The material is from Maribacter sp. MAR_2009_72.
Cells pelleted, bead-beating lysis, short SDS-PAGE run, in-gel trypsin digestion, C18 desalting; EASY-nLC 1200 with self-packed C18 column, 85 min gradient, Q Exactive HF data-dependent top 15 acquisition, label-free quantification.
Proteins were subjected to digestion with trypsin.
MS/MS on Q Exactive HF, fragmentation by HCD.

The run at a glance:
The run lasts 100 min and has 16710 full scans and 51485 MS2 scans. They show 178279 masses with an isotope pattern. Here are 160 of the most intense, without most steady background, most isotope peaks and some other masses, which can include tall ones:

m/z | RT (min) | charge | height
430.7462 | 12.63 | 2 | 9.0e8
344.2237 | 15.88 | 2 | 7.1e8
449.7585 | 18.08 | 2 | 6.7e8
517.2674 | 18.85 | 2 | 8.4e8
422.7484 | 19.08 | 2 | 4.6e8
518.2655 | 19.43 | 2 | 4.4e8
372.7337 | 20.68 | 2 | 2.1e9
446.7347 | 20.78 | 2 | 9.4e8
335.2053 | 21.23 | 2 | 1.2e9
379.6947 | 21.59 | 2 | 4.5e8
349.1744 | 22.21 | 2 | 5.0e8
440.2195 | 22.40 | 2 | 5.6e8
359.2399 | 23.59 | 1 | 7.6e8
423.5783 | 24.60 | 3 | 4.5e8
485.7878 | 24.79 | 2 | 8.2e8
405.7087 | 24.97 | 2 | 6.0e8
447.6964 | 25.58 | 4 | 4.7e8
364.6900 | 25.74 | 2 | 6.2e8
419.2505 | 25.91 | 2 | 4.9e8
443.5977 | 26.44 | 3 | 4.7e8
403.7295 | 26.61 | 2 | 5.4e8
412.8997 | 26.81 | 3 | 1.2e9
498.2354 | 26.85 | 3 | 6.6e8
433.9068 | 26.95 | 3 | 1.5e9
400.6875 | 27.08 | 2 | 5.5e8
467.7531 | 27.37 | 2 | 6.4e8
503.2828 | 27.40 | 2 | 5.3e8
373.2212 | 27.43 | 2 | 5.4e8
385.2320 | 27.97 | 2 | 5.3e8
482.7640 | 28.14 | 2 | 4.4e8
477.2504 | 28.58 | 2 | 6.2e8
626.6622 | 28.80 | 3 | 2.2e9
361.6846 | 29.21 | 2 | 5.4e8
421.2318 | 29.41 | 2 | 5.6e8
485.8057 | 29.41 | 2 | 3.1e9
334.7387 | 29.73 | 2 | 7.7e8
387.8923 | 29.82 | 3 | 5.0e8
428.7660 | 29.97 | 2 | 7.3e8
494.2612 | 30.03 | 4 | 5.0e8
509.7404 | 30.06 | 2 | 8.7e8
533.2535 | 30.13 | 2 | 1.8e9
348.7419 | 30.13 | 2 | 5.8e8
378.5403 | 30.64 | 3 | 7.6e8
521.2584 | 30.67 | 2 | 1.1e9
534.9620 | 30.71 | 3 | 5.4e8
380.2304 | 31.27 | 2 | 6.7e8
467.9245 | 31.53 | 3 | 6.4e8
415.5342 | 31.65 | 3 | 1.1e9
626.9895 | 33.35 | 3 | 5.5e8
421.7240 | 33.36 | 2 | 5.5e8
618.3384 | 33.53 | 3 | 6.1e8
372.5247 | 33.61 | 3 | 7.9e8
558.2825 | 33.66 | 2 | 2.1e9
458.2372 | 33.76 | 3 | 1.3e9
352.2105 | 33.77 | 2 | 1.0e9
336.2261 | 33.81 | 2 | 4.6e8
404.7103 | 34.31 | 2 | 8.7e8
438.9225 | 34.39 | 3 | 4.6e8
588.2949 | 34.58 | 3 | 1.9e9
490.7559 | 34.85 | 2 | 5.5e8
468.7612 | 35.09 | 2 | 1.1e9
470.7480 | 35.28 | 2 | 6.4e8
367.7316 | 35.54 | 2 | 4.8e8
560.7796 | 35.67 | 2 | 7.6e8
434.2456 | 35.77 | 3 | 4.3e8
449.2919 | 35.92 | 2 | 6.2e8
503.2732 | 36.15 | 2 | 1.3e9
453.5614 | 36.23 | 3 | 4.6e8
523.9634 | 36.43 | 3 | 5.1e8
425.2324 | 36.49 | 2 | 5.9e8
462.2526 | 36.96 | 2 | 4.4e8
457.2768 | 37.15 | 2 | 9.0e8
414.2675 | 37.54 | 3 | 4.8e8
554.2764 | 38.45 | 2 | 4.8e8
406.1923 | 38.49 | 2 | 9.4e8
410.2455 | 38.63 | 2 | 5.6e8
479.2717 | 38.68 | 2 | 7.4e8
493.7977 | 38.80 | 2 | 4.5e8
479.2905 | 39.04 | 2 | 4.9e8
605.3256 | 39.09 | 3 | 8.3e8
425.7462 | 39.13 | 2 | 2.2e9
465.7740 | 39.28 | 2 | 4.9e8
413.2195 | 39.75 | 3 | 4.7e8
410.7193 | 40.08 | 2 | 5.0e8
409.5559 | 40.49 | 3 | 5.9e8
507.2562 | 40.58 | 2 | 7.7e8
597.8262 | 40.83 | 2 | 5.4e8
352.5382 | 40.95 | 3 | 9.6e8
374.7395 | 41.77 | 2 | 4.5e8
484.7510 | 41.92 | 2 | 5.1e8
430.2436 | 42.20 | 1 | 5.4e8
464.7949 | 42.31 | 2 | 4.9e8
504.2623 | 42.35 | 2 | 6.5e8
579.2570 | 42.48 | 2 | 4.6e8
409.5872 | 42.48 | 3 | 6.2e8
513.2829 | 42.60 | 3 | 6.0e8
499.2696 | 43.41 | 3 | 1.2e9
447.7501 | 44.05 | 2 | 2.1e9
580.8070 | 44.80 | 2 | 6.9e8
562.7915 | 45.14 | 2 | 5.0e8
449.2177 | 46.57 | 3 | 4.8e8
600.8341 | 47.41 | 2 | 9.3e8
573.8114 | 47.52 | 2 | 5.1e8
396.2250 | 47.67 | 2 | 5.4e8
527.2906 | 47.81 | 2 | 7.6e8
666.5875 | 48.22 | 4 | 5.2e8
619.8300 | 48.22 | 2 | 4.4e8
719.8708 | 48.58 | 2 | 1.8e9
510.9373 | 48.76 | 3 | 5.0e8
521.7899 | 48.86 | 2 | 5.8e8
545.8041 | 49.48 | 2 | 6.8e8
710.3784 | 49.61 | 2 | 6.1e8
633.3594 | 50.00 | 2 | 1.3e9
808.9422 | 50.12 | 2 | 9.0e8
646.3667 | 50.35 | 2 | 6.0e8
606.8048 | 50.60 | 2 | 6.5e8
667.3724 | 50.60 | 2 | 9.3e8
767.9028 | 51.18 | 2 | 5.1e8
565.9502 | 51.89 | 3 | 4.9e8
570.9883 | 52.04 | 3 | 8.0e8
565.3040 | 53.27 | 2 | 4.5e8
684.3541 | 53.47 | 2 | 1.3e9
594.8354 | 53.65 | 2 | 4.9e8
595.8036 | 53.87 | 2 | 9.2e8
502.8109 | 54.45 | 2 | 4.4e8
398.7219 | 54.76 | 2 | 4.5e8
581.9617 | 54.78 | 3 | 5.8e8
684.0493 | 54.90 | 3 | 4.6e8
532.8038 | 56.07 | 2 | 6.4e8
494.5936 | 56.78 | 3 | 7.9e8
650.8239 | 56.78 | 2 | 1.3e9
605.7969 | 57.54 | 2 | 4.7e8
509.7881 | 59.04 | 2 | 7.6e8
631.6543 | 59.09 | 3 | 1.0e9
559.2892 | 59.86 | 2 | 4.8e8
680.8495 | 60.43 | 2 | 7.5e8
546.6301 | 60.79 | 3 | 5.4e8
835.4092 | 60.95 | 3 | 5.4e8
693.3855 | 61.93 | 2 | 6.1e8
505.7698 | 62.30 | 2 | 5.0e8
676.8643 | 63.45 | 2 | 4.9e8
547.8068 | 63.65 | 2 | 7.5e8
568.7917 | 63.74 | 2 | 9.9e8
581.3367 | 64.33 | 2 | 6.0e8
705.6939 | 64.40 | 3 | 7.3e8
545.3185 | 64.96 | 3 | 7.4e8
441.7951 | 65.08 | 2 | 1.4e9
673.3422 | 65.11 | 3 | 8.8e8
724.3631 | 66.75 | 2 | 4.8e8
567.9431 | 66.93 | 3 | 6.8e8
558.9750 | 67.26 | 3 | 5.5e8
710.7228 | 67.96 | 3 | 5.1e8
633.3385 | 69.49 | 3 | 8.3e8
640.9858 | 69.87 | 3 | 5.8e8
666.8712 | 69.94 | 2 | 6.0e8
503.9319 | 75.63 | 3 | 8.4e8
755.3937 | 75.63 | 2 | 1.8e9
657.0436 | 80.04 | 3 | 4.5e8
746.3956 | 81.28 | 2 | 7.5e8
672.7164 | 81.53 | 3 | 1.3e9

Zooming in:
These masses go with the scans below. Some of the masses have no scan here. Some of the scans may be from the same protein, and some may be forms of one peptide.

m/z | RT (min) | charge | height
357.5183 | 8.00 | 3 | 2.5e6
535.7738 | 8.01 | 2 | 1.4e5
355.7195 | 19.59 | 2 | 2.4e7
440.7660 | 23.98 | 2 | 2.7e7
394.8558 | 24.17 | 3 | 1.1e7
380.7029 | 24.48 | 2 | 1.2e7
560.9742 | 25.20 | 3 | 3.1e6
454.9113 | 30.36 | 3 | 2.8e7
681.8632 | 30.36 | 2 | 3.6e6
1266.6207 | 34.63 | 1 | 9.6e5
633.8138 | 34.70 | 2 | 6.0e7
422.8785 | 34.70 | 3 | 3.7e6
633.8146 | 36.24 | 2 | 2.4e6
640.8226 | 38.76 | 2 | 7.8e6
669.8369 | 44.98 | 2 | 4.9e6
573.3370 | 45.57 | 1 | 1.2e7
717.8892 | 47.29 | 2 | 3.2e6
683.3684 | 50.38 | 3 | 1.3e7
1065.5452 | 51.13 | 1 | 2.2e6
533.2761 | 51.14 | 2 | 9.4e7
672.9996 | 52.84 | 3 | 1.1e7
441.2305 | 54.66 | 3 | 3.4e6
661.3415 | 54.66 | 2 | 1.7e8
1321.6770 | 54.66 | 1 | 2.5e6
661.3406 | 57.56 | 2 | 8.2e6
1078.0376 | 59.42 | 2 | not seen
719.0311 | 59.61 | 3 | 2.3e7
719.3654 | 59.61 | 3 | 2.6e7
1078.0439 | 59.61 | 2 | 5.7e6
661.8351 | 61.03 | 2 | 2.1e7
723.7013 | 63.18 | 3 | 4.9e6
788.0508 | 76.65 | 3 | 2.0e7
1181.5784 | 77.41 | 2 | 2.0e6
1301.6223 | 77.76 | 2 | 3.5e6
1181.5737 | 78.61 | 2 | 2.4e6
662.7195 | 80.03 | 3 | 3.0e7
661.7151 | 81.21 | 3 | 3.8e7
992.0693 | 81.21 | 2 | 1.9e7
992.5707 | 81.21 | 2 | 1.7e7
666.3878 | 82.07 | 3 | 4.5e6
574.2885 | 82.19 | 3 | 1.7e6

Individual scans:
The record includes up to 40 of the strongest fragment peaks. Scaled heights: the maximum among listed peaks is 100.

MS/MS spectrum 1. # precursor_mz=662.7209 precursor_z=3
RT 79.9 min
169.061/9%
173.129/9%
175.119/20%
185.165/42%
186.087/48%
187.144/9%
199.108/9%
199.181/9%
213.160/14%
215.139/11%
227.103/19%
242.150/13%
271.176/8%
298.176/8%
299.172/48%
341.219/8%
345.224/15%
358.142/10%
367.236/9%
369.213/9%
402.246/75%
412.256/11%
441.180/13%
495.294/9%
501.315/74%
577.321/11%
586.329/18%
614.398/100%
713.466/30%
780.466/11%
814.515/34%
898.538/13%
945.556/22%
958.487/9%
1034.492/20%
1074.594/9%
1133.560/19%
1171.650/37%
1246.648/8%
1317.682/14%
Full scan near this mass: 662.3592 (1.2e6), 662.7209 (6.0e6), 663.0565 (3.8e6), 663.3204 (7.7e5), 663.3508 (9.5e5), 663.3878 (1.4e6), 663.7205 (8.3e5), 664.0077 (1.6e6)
Labelled peaks: 175.119: y1 +R, 345.224: y3 +GL, 402.246: y4 +G, 186.087: b2 +AN, 299.172: b3 +L, 412.256: b4 +L, 169.061: b2-NH3, 495.294: b5-H2O, 780.466: b8-H2O, 271.176: a3, 341.219: int(NLL), 358.142: int(PEM)
Best match: ANLLTLTAPEMTVLIGGLR isolated at M+3 (probable)
Source protein: Catalase-peroxidase (katG, A0ABY0UX98, Maribacter dokdonensis)

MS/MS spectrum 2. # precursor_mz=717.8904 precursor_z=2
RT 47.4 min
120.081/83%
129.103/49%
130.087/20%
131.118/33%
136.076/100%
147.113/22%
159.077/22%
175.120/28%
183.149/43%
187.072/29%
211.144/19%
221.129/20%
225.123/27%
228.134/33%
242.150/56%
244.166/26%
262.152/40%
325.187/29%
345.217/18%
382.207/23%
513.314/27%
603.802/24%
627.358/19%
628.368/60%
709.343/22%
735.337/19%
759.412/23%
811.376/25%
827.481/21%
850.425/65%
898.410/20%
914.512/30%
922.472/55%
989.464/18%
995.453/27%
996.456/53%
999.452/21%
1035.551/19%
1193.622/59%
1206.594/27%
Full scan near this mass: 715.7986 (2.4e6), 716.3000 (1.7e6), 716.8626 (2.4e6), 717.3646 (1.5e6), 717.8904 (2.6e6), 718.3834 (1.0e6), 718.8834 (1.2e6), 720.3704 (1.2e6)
Labelled peaks: 147.113: y1 +K, 244.166: y2 +P, 345.217: y3 +T, 628.368: y6 +PSV, 759.412: y7 +M, 922.472: y8 +Y, 1035.551: y9 +I, 1193.622: y11 +GT, 242.150: b2 +IQ, 129.103: y1-H2O, 130.087: y1-NH3, 225.123: b2-NH3, 382.207: b4-H2O, 136.076: Y immonium
Best match: IQGTIYMPSVTPK (confident)

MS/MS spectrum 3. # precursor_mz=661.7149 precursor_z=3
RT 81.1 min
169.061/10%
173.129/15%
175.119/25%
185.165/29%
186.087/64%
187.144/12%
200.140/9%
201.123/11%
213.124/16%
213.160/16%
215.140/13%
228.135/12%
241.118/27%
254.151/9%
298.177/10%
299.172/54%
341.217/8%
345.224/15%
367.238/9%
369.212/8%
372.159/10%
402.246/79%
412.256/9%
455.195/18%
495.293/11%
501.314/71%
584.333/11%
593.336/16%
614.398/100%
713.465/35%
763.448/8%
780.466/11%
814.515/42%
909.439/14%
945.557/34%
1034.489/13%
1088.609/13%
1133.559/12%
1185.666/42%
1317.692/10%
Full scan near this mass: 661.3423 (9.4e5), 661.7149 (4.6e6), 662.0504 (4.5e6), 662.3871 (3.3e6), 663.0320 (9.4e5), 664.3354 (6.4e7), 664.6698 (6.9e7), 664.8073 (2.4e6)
Labelled peaks: 175.119: y1 +R, 345.224: y3 +GL, 402.246: y4 +G, 1088.609: y10, 1185.666: y11 +P, 593.336: y11(2+), 186.087: b2 +AN, 299.172: b3 +L, 412.256: b4 +L, 584.333: y11-H2O(2+), 169.061: b2-NH3, 495.293: b5-H2O, 780.466: b8-H2O, 228.135: int(IGG), 341.217: int(NLL)
Best match: ANLLTLTAPEMTVLIGGLR (probable)
Source protein: Catalase-peroxidase (katG, A0ABY0UX98, Maribacter dokdonensis)

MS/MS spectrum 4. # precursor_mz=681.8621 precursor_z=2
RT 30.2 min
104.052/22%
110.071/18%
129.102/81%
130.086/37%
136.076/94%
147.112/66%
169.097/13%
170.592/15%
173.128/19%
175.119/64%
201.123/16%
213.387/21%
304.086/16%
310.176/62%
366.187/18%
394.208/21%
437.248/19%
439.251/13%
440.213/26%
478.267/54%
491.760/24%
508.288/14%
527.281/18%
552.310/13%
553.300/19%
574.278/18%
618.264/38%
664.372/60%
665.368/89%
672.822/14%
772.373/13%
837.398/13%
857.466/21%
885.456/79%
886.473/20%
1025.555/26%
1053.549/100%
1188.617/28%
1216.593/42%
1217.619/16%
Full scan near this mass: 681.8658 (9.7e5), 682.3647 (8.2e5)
Labelled peaks: 147.112: y1 +K, 310.176: y2 +Y, 478.267: y4 +PA, 552.310: y10(2+), 574.278: b6, 772.373: b8 +PT, 885.456: b9 +L, 491.760: b10(2+) +P, 1053.549: b11 +A, 527.281: b11(2+), 1216.593: b12 +Y, 129.102: y1-H2O, 130.086: y1-NH3, 508.288: y9-NH3(2+), 1217.619: y11-NH3, 857.466: a9, 1025.555: a11, 1188.617: a12, 169.097: int(PA), 104.052: M immonium, 136.076: Y immonium
Best match: AGMASRPTLPAYK (confident)

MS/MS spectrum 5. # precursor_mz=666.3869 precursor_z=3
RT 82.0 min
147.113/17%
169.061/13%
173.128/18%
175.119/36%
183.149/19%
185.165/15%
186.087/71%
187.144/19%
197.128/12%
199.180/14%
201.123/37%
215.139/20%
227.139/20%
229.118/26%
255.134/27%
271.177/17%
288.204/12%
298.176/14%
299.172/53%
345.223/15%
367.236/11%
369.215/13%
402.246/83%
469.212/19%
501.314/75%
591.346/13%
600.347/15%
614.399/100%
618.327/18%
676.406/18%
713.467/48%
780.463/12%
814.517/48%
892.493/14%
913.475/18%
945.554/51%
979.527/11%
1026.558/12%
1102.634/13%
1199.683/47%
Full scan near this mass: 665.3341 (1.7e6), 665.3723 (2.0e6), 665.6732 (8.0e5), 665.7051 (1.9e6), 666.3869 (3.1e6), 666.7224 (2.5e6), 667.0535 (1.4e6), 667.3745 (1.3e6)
Labelled peaks: 175.119: y1 +R, 288.204: y2 +L, 345.223: y3 +G, 402.246: y4 +G, 1102.634: y10, 1199.683: y11 +P, 600.347: y11(2+), 186.087: b2 +AN, 299.172: b3 +L, 591.346: y11-H2O(2+), 169.061: b2-NH3, 780.463: b8-H2O, 271.177: a3
Best match: ANLLTLTAPE(me)MTVLIGGLR (unlikely)
Source protein: Catalase-peroxidase (katG, A0ABY0UX98, Maribacter dokdonensis), if the peptide is right

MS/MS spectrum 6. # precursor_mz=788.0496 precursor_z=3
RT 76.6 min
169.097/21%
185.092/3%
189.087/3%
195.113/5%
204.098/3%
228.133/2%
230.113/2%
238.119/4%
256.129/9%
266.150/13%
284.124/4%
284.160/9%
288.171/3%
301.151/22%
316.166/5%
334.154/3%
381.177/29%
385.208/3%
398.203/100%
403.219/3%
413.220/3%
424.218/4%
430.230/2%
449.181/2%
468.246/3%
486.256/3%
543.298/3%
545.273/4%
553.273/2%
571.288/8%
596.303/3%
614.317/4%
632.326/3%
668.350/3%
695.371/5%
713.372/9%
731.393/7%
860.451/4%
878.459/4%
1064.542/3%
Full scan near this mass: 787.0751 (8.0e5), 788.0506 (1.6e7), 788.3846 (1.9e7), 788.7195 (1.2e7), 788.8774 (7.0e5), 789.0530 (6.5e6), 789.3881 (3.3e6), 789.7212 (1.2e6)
Labelled peaks: 204.098: y2 +AN, 301.151: y3 +P, 398.203: y4 +P, 545.273: y5 +F, 189.087: b2 +TS, 403.219: b4 +LT, 632.326: b6 +TQ, 731.393: b7 +V, 878.459: b8 +F, 1064.542: b9 +W, 284.124: y3-NH3, 381.177: y4-NH3, 284.160: b3-H2O, 385.208: b4-H2O, 486.256: b5-H2O, 614.317: b6-H2O, 860.451: b8-H2O, 169.097: int(PA), 185.092: int(SP), 195.113: int(PP), 228.133: int(QV), 230.113: int(TQ), 238.119: int(PAS-H2O), 256.129: int(PAS), 266.150: int(PPA), 316.166: int(PAF), 334.154: int(FW), 413.220: int(PAFP), 424.218: int(PASPA), 430.230: int(TTQV), 449.181: int(FWD), 571.288: int(PASPAF)
Best match: TSLTTQVFWDTNPASPAFPPAN (confident)

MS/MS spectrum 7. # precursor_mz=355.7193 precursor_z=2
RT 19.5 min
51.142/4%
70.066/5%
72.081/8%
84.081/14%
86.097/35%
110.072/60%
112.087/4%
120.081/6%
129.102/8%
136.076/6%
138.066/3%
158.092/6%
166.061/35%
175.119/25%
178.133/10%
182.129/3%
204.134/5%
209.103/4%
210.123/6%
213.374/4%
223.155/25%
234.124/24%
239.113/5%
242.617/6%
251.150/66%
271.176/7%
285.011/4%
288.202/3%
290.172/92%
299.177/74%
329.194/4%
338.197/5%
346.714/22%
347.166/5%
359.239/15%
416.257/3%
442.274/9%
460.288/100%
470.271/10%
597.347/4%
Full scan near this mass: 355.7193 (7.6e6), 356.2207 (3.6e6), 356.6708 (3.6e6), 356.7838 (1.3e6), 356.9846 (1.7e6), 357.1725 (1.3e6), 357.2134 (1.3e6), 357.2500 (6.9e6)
Labelled peaks: -
Best match: unknown

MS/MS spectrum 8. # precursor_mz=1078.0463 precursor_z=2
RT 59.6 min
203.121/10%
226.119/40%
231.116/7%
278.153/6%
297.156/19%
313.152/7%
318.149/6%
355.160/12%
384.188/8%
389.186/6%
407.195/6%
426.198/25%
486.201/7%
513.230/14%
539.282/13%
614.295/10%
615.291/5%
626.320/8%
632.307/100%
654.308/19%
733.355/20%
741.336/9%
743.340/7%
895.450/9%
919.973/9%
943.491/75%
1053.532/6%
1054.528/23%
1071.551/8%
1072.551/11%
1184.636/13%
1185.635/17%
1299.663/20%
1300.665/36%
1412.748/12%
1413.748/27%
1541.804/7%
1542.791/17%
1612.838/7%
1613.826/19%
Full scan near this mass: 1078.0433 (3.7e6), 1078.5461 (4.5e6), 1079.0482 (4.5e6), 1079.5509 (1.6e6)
Labelled peaks: 278.153: y2 +MK, 407.195: y3 +E, 632.307: y5 +PQ, 733.355: y6 +T, 943.491: y8 +PL, 1071.551: y9 +Q, 1184.636: y10 +I, 1299.663: y11 +D, 1412.748: y12 +I, 1541.804: y13 +E, 1612.838: y14 +A, 231.116: b2 +MV, 318.149: b3 +S, 614.295: b6 +PQA, 743.340: b7 +E, 389.186: y3-H2O, 1053.532: y9-H2O, 1054.528: y9-NH3, 203.121: a2, 226.119: int(PQ), 297.156: int(PQA), 313.152: int(SPQ), 355.160: int(PQE), 384.188: int(SPQA), 426.198: int(PQAE), 486.201: int(PQEM), 539.282: int(PQAEI), 654.308: int(PQAEID), 1185.635: y10 isotope
Best match: MVSPQAEIDIQPLTPQEMK (confident)

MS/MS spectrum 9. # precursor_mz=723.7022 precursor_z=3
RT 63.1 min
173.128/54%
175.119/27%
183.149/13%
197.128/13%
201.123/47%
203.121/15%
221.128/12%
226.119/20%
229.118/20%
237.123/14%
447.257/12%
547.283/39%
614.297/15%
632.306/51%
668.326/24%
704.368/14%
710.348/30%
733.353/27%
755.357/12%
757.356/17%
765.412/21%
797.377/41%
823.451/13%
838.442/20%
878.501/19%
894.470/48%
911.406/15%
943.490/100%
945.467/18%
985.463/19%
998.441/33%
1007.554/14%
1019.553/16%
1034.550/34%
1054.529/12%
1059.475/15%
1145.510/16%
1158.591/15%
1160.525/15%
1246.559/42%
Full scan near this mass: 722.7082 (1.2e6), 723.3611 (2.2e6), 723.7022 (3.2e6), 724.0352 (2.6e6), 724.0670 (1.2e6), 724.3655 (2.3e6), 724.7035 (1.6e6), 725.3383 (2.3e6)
Labelled peaks: 632.306: y5, 733.353: y6 +T, 943.490: y8 +PL, 614.297: b6, 757.356: b7 +E(me), 985.463: b9 +ID, 1054.529: y9-NH3, 203.121: a2, 668.326: int(PQAE(me)ID)
Best match: MVSPQAE(me)IDIQPLTPQEMK (possible)

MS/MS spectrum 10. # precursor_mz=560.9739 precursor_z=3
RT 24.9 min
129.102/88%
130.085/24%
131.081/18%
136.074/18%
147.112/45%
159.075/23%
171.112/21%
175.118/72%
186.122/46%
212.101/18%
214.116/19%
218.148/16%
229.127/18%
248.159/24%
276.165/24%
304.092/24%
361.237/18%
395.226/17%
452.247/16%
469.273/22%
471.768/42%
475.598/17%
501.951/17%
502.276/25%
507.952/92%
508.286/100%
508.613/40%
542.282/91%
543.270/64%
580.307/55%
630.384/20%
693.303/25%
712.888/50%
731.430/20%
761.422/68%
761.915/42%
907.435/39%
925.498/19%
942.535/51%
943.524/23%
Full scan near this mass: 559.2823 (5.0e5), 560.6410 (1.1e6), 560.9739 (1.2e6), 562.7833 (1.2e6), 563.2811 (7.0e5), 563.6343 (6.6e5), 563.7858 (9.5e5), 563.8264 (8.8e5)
Labelled peaks: 147.112: y1 +K, 630.384: y5, 731.430: y6 +T, 942.535: y8 +PN, 471.768: y8(2+), 712.888: y13(2+), 475.598: y13(3+), 761.422: y14(2+) +P, 159.075: b2 +GT, 129.102: y1-H2O, 130.085: y1-NH3, 925.498: y8-NH3, 131.081: a2, 395.226: int(PPSI), 452.247: int(PPSIG), 580.307: int(PPSIGQ)
Best match: GTPPSIGQPNTNQLKK isolated at M+1 (probable)

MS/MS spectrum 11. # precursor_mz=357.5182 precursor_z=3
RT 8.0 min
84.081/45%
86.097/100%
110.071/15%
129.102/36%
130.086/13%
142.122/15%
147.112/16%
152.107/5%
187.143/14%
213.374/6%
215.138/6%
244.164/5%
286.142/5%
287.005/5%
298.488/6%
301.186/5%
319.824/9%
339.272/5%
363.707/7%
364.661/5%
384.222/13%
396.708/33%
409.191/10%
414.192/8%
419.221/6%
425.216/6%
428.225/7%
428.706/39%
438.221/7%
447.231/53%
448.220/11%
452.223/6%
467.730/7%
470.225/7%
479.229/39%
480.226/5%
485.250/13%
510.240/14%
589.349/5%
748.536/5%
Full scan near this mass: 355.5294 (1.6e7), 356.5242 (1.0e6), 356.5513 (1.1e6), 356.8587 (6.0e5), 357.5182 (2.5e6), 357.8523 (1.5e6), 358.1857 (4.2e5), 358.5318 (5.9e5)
Labelled peaks: 147.112: y1 +K, 244.164: y2 +P, 301.186: y3 +G, 448.220: y4 +M(ox), 428.706: y7(2+) +HRD, 286.142: y7(3+), 479.229: y8(2+) +T, 319.824: y8(3+), 215.138: b2 +LT, 414.192: b7(2+), 129.102: y1-H2O, 130.086: y1-NH3, 384.222: y4-CH4SO, 396.708: y7-CH4SO(2+), 447.231: y8-CH4SO(2+), 470.225: y8-H2O(2+), 187.143: a2, 409.191: int(HRD), 510.240: int(THRD), 84.081: K-NH3 immonium, 86.097: L/I immonium, 110.071: H immonium
Best match: LTHRDM(ox)GPK (confident)
Source protein: Catalase-peroxidase (katG, A0ABY0UX98, Maribacter dokdonensis)

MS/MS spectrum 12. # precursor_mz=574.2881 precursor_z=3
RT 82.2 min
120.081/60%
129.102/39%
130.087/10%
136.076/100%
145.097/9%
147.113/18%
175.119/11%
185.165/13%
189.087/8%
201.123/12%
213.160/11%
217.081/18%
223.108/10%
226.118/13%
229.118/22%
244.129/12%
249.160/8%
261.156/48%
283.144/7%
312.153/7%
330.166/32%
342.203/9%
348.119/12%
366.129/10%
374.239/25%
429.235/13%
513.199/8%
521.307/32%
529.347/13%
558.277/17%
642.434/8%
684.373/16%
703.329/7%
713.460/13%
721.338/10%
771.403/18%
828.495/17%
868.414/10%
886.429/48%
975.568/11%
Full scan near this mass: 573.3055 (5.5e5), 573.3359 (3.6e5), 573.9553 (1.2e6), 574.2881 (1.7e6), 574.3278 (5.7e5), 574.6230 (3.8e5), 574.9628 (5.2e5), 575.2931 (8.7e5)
Labelled peaks: 147.113: y1 +K, 261.156: y2 +N, 374.239: y3 +L, 521.307: y4 +F, 684.373: y5 +Y, 771.403: y6 +S, 886.429: y7 +D, 217.081: b2 +TD, 330.166: b3 +L, 429.235: b4 +V, 558.277: b5 +E, 721.338: b6 +Y, 129.102: y1-H2O, 130.087: y1-NH3, 244.129: y2-NH3, 868.414: y7-H2O, 312.153: b3-H2O, 703.329: b6-H2O, 189.087: a2, 185.165: int(LV-CO), 201.123: int(DL-CO), 213.160: int(LV), 229.118: int(DL), 342.203: int(LVE), 348.119: int(DSY-H2O), 366.129: int(DSY), 513.199: int(DSYF), 120.081: F immonium, 136.076: Y immonium
Best match: TDLVEYIDSYFLNK isolated at M+1 (confident)

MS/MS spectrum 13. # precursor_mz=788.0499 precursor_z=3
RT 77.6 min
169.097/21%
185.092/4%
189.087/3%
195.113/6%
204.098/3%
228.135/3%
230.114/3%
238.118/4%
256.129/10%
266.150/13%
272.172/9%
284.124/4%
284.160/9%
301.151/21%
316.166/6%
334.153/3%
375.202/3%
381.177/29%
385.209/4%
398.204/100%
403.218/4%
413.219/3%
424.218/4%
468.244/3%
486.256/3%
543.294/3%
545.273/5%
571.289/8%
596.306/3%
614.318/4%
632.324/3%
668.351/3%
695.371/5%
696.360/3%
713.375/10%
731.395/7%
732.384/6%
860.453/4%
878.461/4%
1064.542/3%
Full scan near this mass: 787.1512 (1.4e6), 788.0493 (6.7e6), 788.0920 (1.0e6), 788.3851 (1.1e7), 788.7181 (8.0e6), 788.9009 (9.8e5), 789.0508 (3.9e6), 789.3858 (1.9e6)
Same precursor as scan 6. The peaks in common include that scan's b6, b7, b8, b9, y2, y3, y4 and y5.
Labelled peaks: 204.098: y2 +AN, 301.151: y3 +P, 398.204: y4 +P, 545.273: y5 +F, 189.087: b2 +TS, 403.218: b4 +LT, 632.324: b6 +TQ, 731.395: b7 +V, 878.461: b8 +F, 1064.542: b9 +W, 284.124: y3-NH3, 381.177: y4-NH3, 284.160: b3-H2O, 385.209: b4-H2O, 486.256: b5-H2O, 614.318: b6-H2O, 860.453: b8-H2O, 169.097: int(PA), 185.092: int(SP), 195.113: int(PP), 228.135: int(QV), 230.114: int(TQ), 238.118: int(PAS-H2O), 256.129: int(PAS), 266.150: int(PPA), 316.166: int(PAF), 334.153: int(FW), 375.202: int(QVF), 413.219: int(PAFP), 424.218: int(PASPA), 571.289: int(PASPAF)
Best match: TSLTTQVFWDTNPASPAFPPAN (confident)

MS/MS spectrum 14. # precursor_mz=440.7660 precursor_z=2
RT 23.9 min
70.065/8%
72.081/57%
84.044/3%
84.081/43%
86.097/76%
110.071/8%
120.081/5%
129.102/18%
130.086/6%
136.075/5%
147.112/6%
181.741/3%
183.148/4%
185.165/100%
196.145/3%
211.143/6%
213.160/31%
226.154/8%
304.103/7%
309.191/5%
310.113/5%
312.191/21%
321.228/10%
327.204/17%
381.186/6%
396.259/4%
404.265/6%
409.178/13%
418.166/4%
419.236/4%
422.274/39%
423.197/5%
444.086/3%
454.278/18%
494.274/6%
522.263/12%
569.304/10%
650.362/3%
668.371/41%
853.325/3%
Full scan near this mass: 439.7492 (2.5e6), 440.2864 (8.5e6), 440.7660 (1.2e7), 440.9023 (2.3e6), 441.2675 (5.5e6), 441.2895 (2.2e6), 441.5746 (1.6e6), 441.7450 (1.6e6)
Labelled peaks: 147.112: y1 +K, 454.278: y4 +GHL, 569.304: y5 +D, 668.371: y6 +V, 213.160: b2 +VI, 129.102: y1-H2O, 130.086: y1-NH3, 650.362: y6-H2O, 185.165: a2, 310.113: int(DGH), 423.197: int(DGHL), 72.081: V immonium, 84.081: K-NH3 immonium, 86.097: L/I immonium, 110.071: H immonium
Best match: VIVDGHLK (likely)

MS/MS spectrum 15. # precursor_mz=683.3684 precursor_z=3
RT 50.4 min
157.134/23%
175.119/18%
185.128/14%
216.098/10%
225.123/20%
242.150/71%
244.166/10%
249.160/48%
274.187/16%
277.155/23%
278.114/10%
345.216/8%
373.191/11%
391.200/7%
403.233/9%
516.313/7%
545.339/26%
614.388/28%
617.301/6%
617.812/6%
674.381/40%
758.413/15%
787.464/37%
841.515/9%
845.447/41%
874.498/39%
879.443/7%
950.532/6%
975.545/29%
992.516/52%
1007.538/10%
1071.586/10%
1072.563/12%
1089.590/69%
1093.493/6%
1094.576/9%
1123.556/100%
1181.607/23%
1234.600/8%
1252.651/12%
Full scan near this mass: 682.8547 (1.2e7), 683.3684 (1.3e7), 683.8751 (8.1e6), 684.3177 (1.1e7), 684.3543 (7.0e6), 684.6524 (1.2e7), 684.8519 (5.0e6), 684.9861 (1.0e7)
Labelled peaks: 614.388: y6, 841.515: y8 +NI, 1093.493: b10
Best match: GYTQKDAAEELNIPIGTVK isolated at M+1 (possible)

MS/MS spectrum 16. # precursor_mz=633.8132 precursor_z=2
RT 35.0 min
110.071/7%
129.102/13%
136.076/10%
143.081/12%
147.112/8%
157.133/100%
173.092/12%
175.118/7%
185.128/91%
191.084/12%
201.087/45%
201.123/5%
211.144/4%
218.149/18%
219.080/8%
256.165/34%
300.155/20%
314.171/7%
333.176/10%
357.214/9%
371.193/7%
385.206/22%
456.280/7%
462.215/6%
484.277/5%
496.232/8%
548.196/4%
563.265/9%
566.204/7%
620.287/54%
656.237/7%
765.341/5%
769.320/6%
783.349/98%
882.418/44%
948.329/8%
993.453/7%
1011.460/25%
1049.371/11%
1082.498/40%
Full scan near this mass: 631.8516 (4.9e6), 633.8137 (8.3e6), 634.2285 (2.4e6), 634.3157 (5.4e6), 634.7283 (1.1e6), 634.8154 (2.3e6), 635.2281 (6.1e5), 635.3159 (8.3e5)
Labelled peaks: 147.112: y1 +K, 218.149: y2 +A, 333.176: y3 +D, 462.215: y4 +E, 563.265: y5 +T, 620.287: y6 +G, 783.349: y7 +Y, 882.418: y8 +V, 1011.460: y9 +E, 1082.498: y10 +A, 185.128: b2 +AL, 256.165: b3 +A, 385.206: b4 +E, 484.277: b5 +V, 129.102: y1-H2O, 201.123: y2-NH3, 765.341: y7-H2O, 993.453: y9-H2O, 157.133: a2, 357.214: a4, 456.280: a5, 173.092: int(AE-CO), 201.087: int(AE), 300.155: int(AEV), 314.171: int(LAE), 136.076: Y immonium
Best match: ALAEVYGTEDAK (confident)
Source protein: Catalase-peroxidase (katG, A0ABY0UX98, Maribacter dokdonensis)

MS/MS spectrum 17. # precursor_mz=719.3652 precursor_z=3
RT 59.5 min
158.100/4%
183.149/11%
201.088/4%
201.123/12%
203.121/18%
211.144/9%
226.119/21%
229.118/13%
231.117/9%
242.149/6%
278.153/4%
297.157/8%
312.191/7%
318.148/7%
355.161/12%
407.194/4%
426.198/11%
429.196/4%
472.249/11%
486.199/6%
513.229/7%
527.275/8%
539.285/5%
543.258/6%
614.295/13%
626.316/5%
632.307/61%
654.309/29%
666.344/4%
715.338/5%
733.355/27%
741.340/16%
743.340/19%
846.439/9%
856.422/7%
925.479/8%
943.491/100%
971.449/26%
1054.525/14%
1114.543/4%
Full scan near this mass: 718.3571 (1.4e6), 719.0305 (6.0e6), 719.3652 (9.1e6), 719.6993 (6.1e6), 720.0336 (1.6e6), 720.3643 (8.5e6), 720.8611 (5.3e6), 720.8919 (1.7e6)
Labelled peaks: 278.153: y2 +MK, 407.194: y3 +E, 632.307: y5 +PQ, 733.355: y6 +T, 846.439: y7 +L, 943.491: y8 +P, 472.249: y8(2+), 231.117: b2 +MV, 318.148: b3 +S, 543.258: b5 +PQ, 614.295: b6 +A, 743.340: b7 +E, 856.422: b8 +I, 971.449: b9 +D, 715.338: y6-H2O, 925.479: y8-H2O, 1054.525: y9-NH3, 527.275: y9-H2O(2+), 203.121: a2, 183.149: int(PL-CO), 201.088: int(AE), 201.123: int(ID-CO), 211.144: int(PL), 226.119: int(PQ), 229.118: int(ID), 242.149: int(IQ), 297.157: int(PQA), 312.191: int(PLT), 355.161: int(PQE), 426.198: int(PQAE), 429.196: int(AEID), 486.199: int(PQEM), 539.285: int(PQAEI), 654.309: int(PQAEID), 666.344: int(PLTPQE)
Best match: MVSPQAEIDIQPLTPQEMK isolated at M+1 (confident)

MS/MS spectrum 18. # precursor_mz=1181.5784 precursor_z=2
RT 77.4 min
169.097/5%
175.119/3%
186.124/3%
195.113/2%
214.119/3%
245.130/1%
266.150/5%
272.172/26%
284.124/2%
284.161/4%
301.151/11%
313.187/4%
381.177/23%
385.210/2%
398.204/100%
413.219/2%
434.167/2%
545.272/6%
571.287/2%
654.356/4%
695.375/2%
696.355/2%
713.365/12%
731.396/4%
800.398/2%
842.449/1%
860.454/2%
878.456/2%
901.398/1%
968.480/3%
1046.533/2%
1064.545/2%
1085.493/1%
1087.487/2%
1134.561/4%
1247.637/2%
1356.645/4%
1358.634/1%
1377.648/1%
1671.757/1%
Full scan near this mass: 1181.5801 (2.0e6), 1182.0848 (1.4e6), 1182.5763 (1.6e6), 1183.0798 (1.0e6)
Same neutral mass as scan 13, at another charge and at about the same time. Recurring here: scan 13's b7, b8, b9, y3, y4 and y5.
Labelled peaks: 301.151: y3 +PAN, 398.204: y4 +P, 545.272: y5 +F, 713.365: y7 +PA, 800.398: y8 +S, 968.480: y10 +PA, 731.396: b7, 878.456: b8 +F, 1064.545: b9 +W, 284.124: y3-NH3, 381.177: y4-NH3, 284.161: b3-H2O, 385.210: b4-H2O, 860.454: b8-H2O, 1046.533: b9-H2O, 1377.648: b12-NH3, 169.097: int(PA), 195.113: int(PP), 245.130: int(FP), 266.150: int(PPA), 413.219: int(PAFP), 571.287: int(PASPAF)
Best match: TSLTTQVFWDTNPASPAFPPAN (probable)

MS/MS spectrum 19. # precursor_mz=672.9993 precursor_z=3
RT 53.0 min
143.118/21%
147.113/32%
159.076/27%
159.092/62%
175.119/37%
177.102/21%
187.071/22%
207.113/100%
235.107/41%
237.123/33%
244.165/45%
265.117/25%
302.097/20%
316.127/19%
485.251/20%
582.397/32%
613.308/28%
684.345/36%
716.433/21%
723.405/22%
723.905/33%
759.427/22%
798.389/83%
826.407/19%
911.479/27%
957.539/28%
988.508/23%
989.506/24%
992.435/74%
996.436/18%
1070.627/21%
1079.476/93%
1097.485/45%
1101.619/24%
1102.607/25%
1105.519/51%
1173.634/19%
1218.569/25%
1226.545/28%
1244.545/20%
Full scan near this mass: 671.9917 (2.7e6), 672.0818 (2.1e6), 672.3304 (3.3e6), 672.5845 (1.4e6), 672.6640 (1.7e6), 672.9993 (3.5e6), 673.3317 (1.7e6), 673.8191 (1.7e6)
Labelled peaks: 175.119: y1 +R, 485.251: y3 +YF, 613.308: y4 +Q, 684.345: y5 +A, 798.389: y6 +N, 911.479: y7 +L, 265.117: b2 +TY, 992.435: b8, 1105.519: b9 +L, 237.123: a2
Best match: TYERPESELLNAQYFR isolated at M+1 (confident)

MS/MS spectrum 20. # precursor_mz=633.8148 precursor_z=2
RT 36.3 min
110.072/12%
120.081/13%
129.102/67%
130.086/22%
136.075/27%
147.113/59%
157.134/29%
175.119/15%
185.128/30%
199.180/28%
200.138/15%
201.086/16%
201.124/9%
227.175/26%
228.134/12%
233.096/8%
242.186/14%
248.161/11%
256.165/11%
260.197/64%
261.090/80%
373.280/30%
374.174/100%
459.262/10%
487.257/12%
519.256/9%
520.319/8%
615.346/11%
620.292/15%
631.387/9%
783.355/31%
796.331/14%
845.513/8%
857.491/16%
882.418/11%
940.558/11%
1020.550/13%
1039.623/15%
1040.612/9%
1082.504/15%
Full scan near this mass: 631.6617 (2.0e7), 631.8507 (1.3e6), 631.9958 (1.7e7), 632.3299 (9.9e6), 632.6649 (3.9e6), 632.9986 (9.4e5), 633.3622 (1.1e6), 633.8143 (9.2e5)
Same precursor as scan 16. The peaks in common include scan 16's b2, b3, y1, y6, y7, y8 and y10.
Labelled peaks: 147.113: y1 +K, 620.292: y6, 783.355: y7 +Y, 882.418: y8 +V, 1082.504: y10 +AE, 185.128: b2 +AL, 256.165: b3 +A, 129.102: y1-H2O, 130.086: y1-NH3, 200.138: y2-H2O, 201.124: y2-NH3, 157.134: a2, 136.075: Y immonium
Best match: ALAEVYGTEDAK (confident)
Source protein: Catalase-peroxidase (katG, A0ABY0UX98, Maribacter dokdonensis)

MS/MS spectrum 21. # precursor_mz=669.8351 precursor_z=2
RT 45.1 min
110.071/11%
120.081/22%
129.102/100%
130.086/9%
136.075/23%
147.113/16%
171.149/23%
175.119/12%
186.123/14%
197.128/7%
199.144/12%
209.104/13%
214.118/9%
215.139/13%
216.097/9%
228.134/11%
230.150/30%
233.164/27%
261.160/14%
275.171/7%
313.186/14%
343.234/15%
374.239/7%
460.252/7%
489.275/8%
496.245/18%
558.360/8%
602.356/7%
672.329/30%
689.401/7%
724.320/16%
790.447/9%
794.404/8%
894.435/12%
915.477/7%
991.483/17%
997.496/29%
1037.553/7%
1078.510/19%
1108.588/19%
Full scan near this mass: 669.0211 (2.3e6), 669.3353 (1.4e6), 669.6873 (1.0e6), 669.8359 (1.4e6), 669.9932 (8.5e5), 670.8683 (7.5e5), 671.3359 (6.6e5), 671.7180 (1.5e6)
Labelled peaks: 175.119: y1 +R, 724.320: y5, 894.435: y7 +GL, 991.483: y8 +P, 496.245: y8(2+), 1078.510: y9 +S, 261.160: b2 +FI, 233.164: a2, 120.081: F immonium, 136.075: Y immonium
Best match: FISPGLYEQER (likely)

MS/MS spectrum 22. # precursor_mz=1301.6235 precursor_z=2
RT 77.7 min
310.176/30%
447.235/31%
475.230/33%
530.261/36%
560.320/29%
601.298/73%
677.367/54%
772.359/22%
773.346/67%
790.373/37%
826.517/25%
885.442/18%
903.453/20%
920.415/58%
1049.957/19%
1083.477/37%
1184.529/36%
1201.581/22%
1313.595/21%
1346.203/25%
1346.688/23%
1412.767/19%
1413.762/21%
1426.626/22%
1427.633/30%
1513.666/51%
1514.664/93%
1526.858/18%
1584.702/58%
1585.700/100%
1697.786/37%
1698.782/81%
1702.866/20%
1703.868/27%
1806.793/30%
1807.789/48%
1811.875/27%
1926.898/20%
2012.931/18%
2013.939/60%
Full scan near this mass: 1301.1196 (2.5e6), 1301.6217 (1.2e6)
Labelled peaks: 310.176: y2 +YK, 530.261: y4 +GY, 601.298: y5 +A, 773.346: y7 +GD, 920.415: y8 +F, 1083.477: y9 +Y, 1184.529: y10 +T, 1426.626: y12 +NQ, 1513.666: y13 +S, 1584.702: y14 +A, 1697.786: y15 +L, 2012.931: y18 +SDI, 790.373: b9, 903.453: b10 +I, 772.359: b9-H2O, 885.442: b10-H2O, 1427.633: y12 isotope, 1514.664: y13 isotope, 1585.700: y14 isotope, 1698.782: y15 isotope, 2013.939: y18 isotope
Best match: IGGFGGVSDILASNQTYFGDAGYYK isolated at M+2 (confident)

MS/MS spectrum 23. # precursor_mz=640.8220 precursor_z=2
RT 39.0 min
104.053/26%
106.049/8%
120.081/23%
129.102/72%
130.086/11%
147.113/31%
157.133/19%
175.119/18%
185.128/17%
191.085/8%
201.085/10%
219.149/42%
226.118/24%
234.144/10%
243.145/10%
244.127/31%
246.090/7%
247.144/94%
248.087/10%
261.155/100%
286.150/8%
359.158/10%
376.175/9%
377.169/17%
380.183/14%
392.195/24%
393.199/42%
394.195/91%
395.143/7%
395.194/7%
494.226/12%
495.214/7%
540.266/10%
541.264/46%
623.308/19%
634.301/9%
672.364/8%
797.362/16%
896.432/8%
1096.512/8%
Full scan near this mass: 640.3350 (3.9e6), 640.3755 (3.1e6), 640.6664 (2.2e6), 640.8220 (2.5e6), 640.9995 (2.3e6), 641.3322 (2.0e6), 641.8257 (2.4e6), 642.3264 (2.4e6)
Labelled peaks: 147.113: y1 +K, 634.301: y6, 797.362: y7 +Y, 896.432: y8 +V, 1096.512: y10 +AE, 185.128: b2 +AL, 129.102: y1-H2O, 130.086: y1-NH3, 157.133: a2
Best match: ALAEVYGTE(me)DAK (unlikely); ALAEVYGTED(me)AK (unlikely)
Source protein: Catalase-peroxidase (katG, A0ABY0UX98, Maribacter dokdonensis), if the peptide is right

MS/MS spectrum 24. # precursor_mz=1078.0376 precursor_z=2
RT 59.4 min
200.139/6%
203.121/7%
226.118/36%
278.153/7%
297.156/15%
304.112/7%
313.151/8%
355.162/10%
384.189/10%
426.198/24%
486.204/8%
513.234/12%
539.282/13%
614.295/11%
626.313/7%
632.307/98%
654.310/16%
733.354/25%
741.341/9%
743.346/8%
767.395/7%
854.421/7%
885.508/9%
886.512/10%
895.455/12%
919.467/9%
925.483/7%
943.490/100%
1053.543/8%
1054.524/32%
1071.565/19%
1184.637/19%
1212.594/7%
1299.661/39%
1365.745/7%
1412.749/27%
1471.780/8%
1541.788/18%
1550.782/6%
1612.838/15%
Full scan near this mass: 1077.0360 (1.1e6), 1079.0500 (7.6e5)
Same precursor as scan 8 and at about the same time. The peaks in common include that scan's y6, y8, y9, y10, y11, y12, y13 and y14.
Labelled peaks: 278.153: y2 +MK, 632.307: y5 +PQE, 733.354: y6 +T, 943.490: y8 +PL, 1071.565: y9 +Q, 1184.637: y10 +I, 1299.661: y11 +D, 1412.749: y12 +I, 1541.788: y13 +E, 1612.838: y14 +A, 919.467: y16(2+) +PQ, 614.295: b6, 743.346: b7 +E, 1212.594: b11, 925.483: y8-H2O, 1053.543: y9-H2O, 1054.524: y9-NH3, 203.121: a2, 226.118: int(PQ), 297.156: int(PQA), 313.151: int(SPQ), 355.162: int(PQE), 384.189: int(SPQA), 426.198: int(PQAE), 486.204: int(PQEM), 539.282: int(PQAEI), 654.310: int(PQAEID)
Best match: MVSPQAEIDIQPLTPQEMK (confident)

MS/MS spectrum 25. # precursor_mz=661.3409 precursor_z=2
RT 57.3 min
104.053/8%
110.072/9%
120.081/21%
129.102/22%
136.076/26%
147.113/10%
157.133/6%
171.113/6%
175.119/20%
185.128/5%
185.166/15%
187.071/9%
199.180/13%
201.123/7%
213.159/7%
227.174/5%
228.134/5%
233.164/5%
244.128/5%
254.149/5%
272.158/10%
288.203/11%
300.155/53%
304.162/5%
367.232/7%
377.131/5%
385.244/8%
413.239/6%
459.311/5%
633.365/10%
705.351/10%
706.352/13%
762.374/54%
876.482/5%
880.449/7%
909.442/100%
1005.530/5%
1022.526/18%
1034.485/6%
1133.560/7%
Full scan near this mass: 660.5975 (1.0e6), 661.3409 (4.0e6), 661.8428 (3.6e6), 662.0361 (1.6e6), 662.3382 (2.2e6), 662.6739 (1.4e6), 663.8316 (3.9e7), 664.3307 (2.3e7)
Labelled peaks: 175.119: y1 +R, 288.203: y2 +L, 705.351: y6, 762.374: y7 +G, 909.442: y8 +F, 1022.526: y9 +I, 187.071: b2 +AD, 300.155: b3 +L, 413.239: b4 +I, 1034.485: b10, 272.158: a3, 385.244: a4, 199.180: int(LI-CO), 227.174: int(LI), 120.081: F immonium
Best match: ADLIFGSNSELR (confident)
Source protein: Catalase-peroxidase (katG, A0ABY0UX98, Maribacter dokdonensis)

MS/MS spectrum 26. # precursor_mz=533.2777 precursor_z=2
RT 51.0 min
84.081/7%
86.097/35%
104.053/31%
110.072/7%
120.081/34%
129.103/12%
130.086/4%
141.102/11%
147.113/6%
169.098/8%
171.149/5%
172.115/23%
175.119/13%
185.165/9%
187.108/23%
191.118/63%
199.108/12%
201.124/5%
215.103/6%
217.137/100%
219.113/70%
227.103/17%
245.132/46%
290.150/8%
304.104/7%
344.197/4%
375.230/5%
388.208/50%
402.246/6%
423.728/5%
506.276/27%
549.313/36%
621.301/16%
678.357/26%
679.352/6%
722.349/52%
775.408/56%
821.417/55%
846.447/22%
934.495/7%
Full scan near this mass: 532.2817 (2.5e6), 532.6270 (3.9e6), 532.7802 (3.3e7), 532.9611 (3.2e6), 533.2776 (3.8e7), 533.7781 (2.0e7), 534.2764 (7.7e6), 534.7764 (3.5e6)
Labelled peaks: 175.119: y1 +R, 375.230: y3 +SL, 506.276: y4 +M, 621.301: y5 +D, 722.349: y6 +T, 821.417: y7 +V, 934.495: y8 +L, 245.132: b2 +ML, 344.197: b3 +V, 217.137: a2, 201.124: int(VT), 86.097: L/I immonium, 104.053: M immonium
Best match: MLVTDMSLR (confident)
Source protein: Catalase-peroxidase (katG, A0ABY0UX98, Maribacter dokdonensis)
Probably co-isolated: AFAPEFLNR [z=2] - 219.113: b2, 290.150: b3, 402.246: y3, 549.313: y4, 678.357: y5, 775.408: y6, 846.447: y7

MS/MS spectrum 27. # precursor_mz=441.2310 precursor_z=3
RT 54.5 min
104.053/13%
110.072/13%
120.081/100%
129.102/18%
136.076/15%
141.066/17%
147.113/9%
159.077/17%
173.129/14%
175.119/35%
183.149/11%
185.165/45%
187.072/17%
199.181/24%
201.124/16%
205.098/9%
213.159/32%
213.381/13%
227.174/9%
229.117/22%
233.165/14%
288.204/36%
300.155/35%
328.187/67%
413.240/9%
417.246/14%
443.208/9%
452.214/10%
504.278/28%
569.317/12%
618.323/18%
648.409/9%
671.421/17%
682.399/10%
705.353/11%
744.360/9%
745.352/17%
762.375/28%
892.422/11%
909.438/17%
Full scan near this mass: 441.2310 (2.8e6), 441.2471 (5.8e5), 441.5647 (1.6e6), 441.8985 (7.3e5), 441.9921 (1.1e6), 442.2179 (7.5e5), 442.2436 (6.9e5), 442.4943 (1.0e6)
Same neutral mass as scan 25, at another charge, but 3 min earlier. Shared peaks include scan 25's b2, b3, b4, y1, y2, y6, y7 and y8.
Labelled peaks: 175.119: y1 +R, 288.204: y2 +L, 417.246: y3 +E, 504.278: y4 +S, 618.323: y5 +N, 705.353: y6 +S, 762.375: y7 +G, 909.438: y8 +F, 187.072: b2 +AD, 300.155: b3 +L, 413.240: b4 +I, 744.360: y7-H2O, 745.352: y7-NH3, 892.422: y8-NH3, 159.077: a2, 199.181: int(LI-CO), 201.124: int(DL-CO), 205.098: int(FG), 227.174: int(LI), 229.117: int(DL), 120.081: F immonium
Best match: ADLIFGSNSELR (confident)
Source protein: Catalase-peroxidase (katG, A0ABY0UX98, Maribacter dokdonensis)

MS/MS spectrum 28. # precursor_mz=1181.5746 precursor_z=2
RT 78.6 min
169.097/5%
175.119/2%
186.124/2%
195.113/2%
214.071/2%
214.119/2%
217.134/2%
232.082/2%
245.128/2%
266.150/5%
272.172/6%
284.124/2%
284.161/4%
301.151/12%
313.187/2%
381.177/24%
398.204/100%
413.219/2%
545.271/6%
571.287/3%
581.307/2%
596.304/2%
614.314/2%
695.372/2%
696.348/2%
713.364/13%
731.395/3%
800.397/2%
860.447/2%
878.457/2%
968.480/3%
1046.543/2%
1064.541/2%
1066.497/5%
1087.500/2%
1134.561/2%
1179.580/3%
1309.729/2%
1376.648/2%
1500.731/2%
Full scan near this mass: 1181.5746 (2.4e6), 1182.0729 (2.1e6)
The same neutral mass as scan 13, at another charge. Shared peaks include scan 13's b7, b8, b9, y3, y4 and y5.
Labelled peaks: 301.151: y3 +PAN, 398.204: y4 +P, 545.271: y5 +F, 713.364: y7 +PA, 800.397: y8 +S, 968.480: y10 +PA, 731.395: b7, 878.457: b8 +F, 1064.541: b9 +W, 1179.580: b10 +D, 284.124: y3-NH3, 381.177: y4-NH3, 284.161: b3-H2O, 614.314: b6-H2O, 860.447: b8-H2O, 1046.543: b9-H2O, 1376.648: b12-H2O, 169.097: int(PA), 195.113: int(PP), 217.134: int(FP-CO), 245.128: int(FP), 266.150: int(PPA), 413.219: int(PAFP), 571.287: int(PASPAF), 581.307: int(PAFPPA)
Best match: TSLTTQVFWDTNPASPAFPPAN (probable)

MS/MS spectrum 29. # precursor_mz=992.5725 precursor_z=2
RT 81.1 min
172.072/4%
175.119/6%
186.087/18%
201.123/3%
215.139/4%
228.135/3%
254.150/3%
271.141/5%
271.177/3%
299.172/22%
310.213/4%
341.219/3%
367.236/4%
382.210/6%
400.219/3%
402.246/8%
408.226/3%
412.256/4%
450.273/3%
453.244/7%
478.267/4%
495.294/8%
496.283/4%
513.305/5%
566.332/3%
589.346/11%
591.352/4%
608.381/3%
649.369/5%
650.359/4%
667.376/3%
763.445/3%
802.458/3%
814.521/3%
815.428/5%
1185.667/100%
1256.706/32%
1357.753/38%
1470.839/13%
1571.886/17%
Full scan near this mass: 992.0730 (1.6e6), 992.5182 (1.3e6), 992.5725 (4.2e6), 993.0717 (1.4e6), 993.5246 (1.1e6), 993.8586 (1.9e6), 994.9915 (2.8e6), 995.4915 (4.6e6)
Labelled peaks: 175.119: y1 +R, 402.246: y4 +GGL, 1185.667: y11, 1256.706: y12 +A, 1357.753: y13 +T, 1470.839: y14 +L, 1571.886: y15 +T, 186.087: b2 +AN, 299.172: b3 +L, 412.256: b4 +L, 513.305: b5 +T, 495.294: b5-H2O, 608.381: b6-H2O, 271.177: a3, 201.123: int(TV), 215.139: int(LT), 228.135: int(NL), 341.219: int(NLL)
Best match: ANLLTLTAPEMTVLIGGLR isolated at M+1 (confident)
Source protein: Catalase-peroxidase (katG, A0ABY0UX98, Maribacter dokdonensis)

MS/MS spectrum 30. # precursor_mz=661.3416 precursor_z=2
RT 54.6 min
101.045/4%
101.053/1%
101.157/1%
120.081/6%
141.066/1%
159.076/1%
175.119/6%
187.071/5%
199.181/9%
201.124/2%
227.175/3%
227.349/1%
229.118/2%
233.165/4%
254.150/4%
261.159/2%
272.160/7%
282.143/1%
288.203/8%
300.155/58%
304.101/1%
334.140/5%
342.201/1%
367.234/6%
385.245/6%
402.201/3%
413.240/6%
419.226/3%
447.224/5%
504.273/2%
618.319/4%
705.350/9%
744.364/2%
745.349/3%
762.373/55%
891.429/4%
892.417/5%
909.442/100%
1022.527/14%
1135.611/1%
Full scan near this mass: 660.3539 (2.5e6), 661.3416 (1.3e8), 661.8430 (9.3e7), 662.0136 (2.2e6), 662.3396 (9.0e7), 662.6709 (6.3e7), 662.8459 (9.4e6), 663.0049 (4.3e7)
The same precursor as scan 25, but 3 min earlier. The peaks in common include that scan's b3, b4, y1, y2, y6, y7, y8 and y9.
Labelled peaks: 175.119: y1 +R, 288.203: y2 +L, 504.273: y4 +SE, 618.319: y5 +N, 705.350: y6 +S, 762.373: y7 +G, 909.442: y8 +F, 1022.527: y9 +I, 1135.611: y10 +L, 187.071: b2 +AD, 300.155: b3 +L, 413.240: b4 +I, 744.364: y7-H2O, 745.349: y7-NH3, 891.429: y8-H2O, 892.417: y8-NH3, 282.143: b3-H2O, 159.076: a2, 272.160: a3, 385.245: a4, 199.181: int(LI-CO), 201.124: int(DL-CO), 227.175: int(LI), 229.118: int(DL), 233.165: int(IF-CO), 261.159: int(IF), 342.201: int(DLI), 120.081: F immonium
Best match: ADLIFGSNSELR (confident)
Source protein: Catalase-peroxidase (katG, A0ABY0UX98, Maribacter dokdonensis)

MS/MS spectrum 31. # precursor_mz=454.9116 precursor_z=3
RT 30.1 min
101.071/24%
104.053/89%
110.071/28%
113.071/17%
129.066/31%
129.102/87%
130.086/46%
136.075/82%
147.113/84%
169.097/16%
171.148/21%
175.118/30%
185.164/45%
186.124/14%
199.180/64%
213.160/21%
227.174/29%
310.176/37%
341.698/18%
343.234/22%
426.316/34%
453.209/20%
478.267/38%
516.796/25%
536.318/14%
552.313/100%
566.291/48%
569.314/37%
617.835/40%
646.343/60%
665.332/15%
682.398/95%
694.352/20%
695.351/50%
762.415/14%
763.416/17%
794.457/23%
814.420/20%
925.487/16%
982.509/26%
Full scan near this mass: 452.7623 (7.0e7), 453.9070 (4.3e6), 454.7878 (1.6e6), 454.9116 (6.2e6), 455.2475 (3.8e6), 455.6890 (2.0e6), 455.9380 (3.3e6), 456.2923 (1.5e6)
The same neutral mass as scan 4, at another charge and at about the same time. The peaks in common include scan 4's y1, y2, y4 and y10(2+).
Labelled peaks: 147.113: y1 +K, 310.176: y2 +Y, 478.267: y4 +PA, 516.796: y9(2+), 552.313: y10(2+) +A, 617.835: y11(2+) +M, 646.343: y12(2+) +G, 129.066: b2 +AG, 982.509: b10, 129.102: y1-H2O, 130.086: y1-NH3, 101.071: a2, 169.097: int(PA), 104.053: M immonium, 136.075: Y immonium
Best match: AGMASRPTLPAYK (confident)

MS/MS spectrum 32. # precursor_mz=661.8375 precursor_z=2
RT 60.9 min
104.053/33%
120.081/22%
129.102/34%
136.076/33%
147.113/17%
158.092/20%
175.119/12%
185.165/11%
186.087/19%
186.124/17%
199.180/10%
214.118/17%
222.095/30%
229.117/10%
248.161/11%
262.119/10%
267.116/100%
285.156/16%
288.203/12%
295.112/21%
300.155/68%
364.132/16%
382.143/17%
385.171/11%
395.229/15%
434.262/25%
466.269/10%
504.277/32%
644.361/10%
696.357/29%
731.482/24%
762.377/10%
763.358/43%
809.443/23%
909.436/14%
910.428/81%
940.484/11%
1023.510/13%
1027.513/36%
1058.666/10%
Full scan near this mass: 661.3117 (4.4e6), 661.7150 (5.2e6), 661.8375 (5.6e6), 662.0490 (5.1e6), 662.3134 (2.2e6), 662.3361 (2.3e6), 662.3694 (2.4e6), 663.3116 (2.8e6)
Compared with scan 27, this peptide measures about 0.99 Da heavier. Recurring here: that scan's b3, y1, y2 and y4. Moved by the same mass: that scan's y7 to 763.358, y8 to 910.428.
Labelled peaks: 175.119: y1 +R, 288.203: y2 +L, 504.277: y4 +SE, 763.358: y7 +GSN(deam), 910.428: y8 +F, 1023.510: y9 +I, 300.155: b3 +ADL, 158.092: y1-NH3, 395.229: b4-H2O, 120.081: F immonium
Best match: ADLIFGSN(deam)SELR (probable)
Source protein: Catalase-peroxidase (katG, A0ABY0UX98, Maribacter dokdonensis)

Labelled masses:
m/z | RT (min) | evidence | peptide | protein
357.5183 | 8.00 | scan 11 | LTHRDM(ox)GPK | katG
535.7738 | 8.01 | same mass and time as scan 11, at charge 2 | LTHRDM(ox)GPK | katG
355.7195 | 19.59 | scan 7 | unknown | -
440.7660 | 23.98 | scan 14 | VIVDGHLK (uncertain) | -
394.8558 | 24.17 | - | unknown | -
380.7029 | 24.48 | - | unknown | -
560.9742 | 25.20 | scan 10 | GTPPSIGQPNTNQLKK isolated at M+1 | -
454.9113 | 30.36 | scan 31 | AGMASRPTLPAYK | -
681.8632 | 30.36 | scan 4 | AGMASRPTLPAYK | -
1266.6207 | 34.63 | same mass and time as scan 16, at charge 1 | ALAEVYGTEDAK | katG
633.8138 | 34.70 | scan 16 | ALAEVYGTEDAK | katG
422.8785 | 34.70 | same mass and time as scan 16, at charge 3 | ALAEVYGTEDAK | katG
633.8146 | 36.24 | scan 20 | ALAEVYGTEDAK | katG
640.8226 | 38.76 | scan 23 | ALAEVYGTE(me)DAK (only a guess) | katG, if the peptide is right
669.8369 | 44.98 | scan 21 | FISPGLYEQER (uncertain) | -
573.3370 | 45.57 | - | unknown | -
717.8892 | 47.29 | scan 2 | IQGTIYMPSVTPK | -
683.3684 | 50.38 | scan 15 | GYTQKDAAEELNIPIGTVK isolated at M+1 (uncertain) | -
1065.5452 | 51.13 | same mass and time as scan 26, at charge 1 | MLVTDMSLR | katG
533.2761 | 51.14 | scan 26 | MLVTDMSLR | katG
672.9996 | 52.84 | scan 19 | TYERPESELLNAQYFR isolated at M+1 | -
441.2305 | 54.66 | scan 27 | ADLIFGSNSELR | katG
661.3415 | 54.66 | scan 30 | ADLIFGSNSELR | katG
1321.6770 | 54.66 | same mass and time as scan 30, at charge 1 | ADLIFGSNSELR | katG
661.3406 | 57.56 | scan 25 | ADLIFGSNSELR | katG
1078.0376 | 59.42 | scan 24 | MVSPQAEIDIQPLTPQEMK | -
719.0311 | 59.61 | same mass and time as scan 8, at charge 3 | MVSPQAEIDIQPLTPQEMK | -
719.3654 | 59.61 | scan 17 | MVSPQAEIDIQPLTPQEMK isolated at M+1 | -
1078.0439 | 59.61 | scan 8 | MVSPQAEIDIQPLTPQEMK | -
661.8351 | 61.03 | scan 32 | ADLIFGSN(deam)SELR | katG
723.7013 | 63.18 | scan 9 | MVSPQAE(me)IDIQPLTPQEMK (only a guess) | -
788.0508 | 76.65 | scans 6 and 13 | TSLTTQVFWDTNPASPAFPPAN | -
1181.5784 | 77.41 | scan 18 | TSLTTQVFWDTNPASPAFPPAN | -
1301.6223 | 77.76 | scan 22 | IGGFGGVSDILASNQTYFGDAGYYK isolated at M+2 | -
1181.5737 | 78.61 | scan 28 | TSLTTQVFWDTNPASPAFPPAN | -
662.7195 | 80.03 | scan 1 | ANLLTLTAPEMTVLIGGLR isolated at M+3 | katG
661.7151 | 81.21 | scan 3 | ANLLTLTAPEMTVLIGGLR | katG
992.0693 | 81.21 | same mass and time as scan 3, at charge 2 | ANLLTLTAPEMTVLIGGLR | katG
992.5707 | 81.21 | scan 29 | ANLLTLTAPEMTVLIGGLR isolated at M+1 | katG
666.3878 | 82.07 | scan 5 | ANLLTLTAPE(me)MTVLIGGLR (only a guess) | katG, if the peptide is right
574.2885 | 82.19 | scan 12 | TDLVEYIDSYFLNK isolated at M+1 | -

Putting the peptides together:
- Scans 1, 3, 11, 16, 20, 25, 26, 27, 29, 30 and 32: 5 peptides of Catalase-peroxidase (katG, A0ABY0UX98, Maribacter dokdonensis). These scans cover residues 385-393, 423-431, 621-639 and 702-725 of its 748 residues. Scans 5 and 23 may belong here too.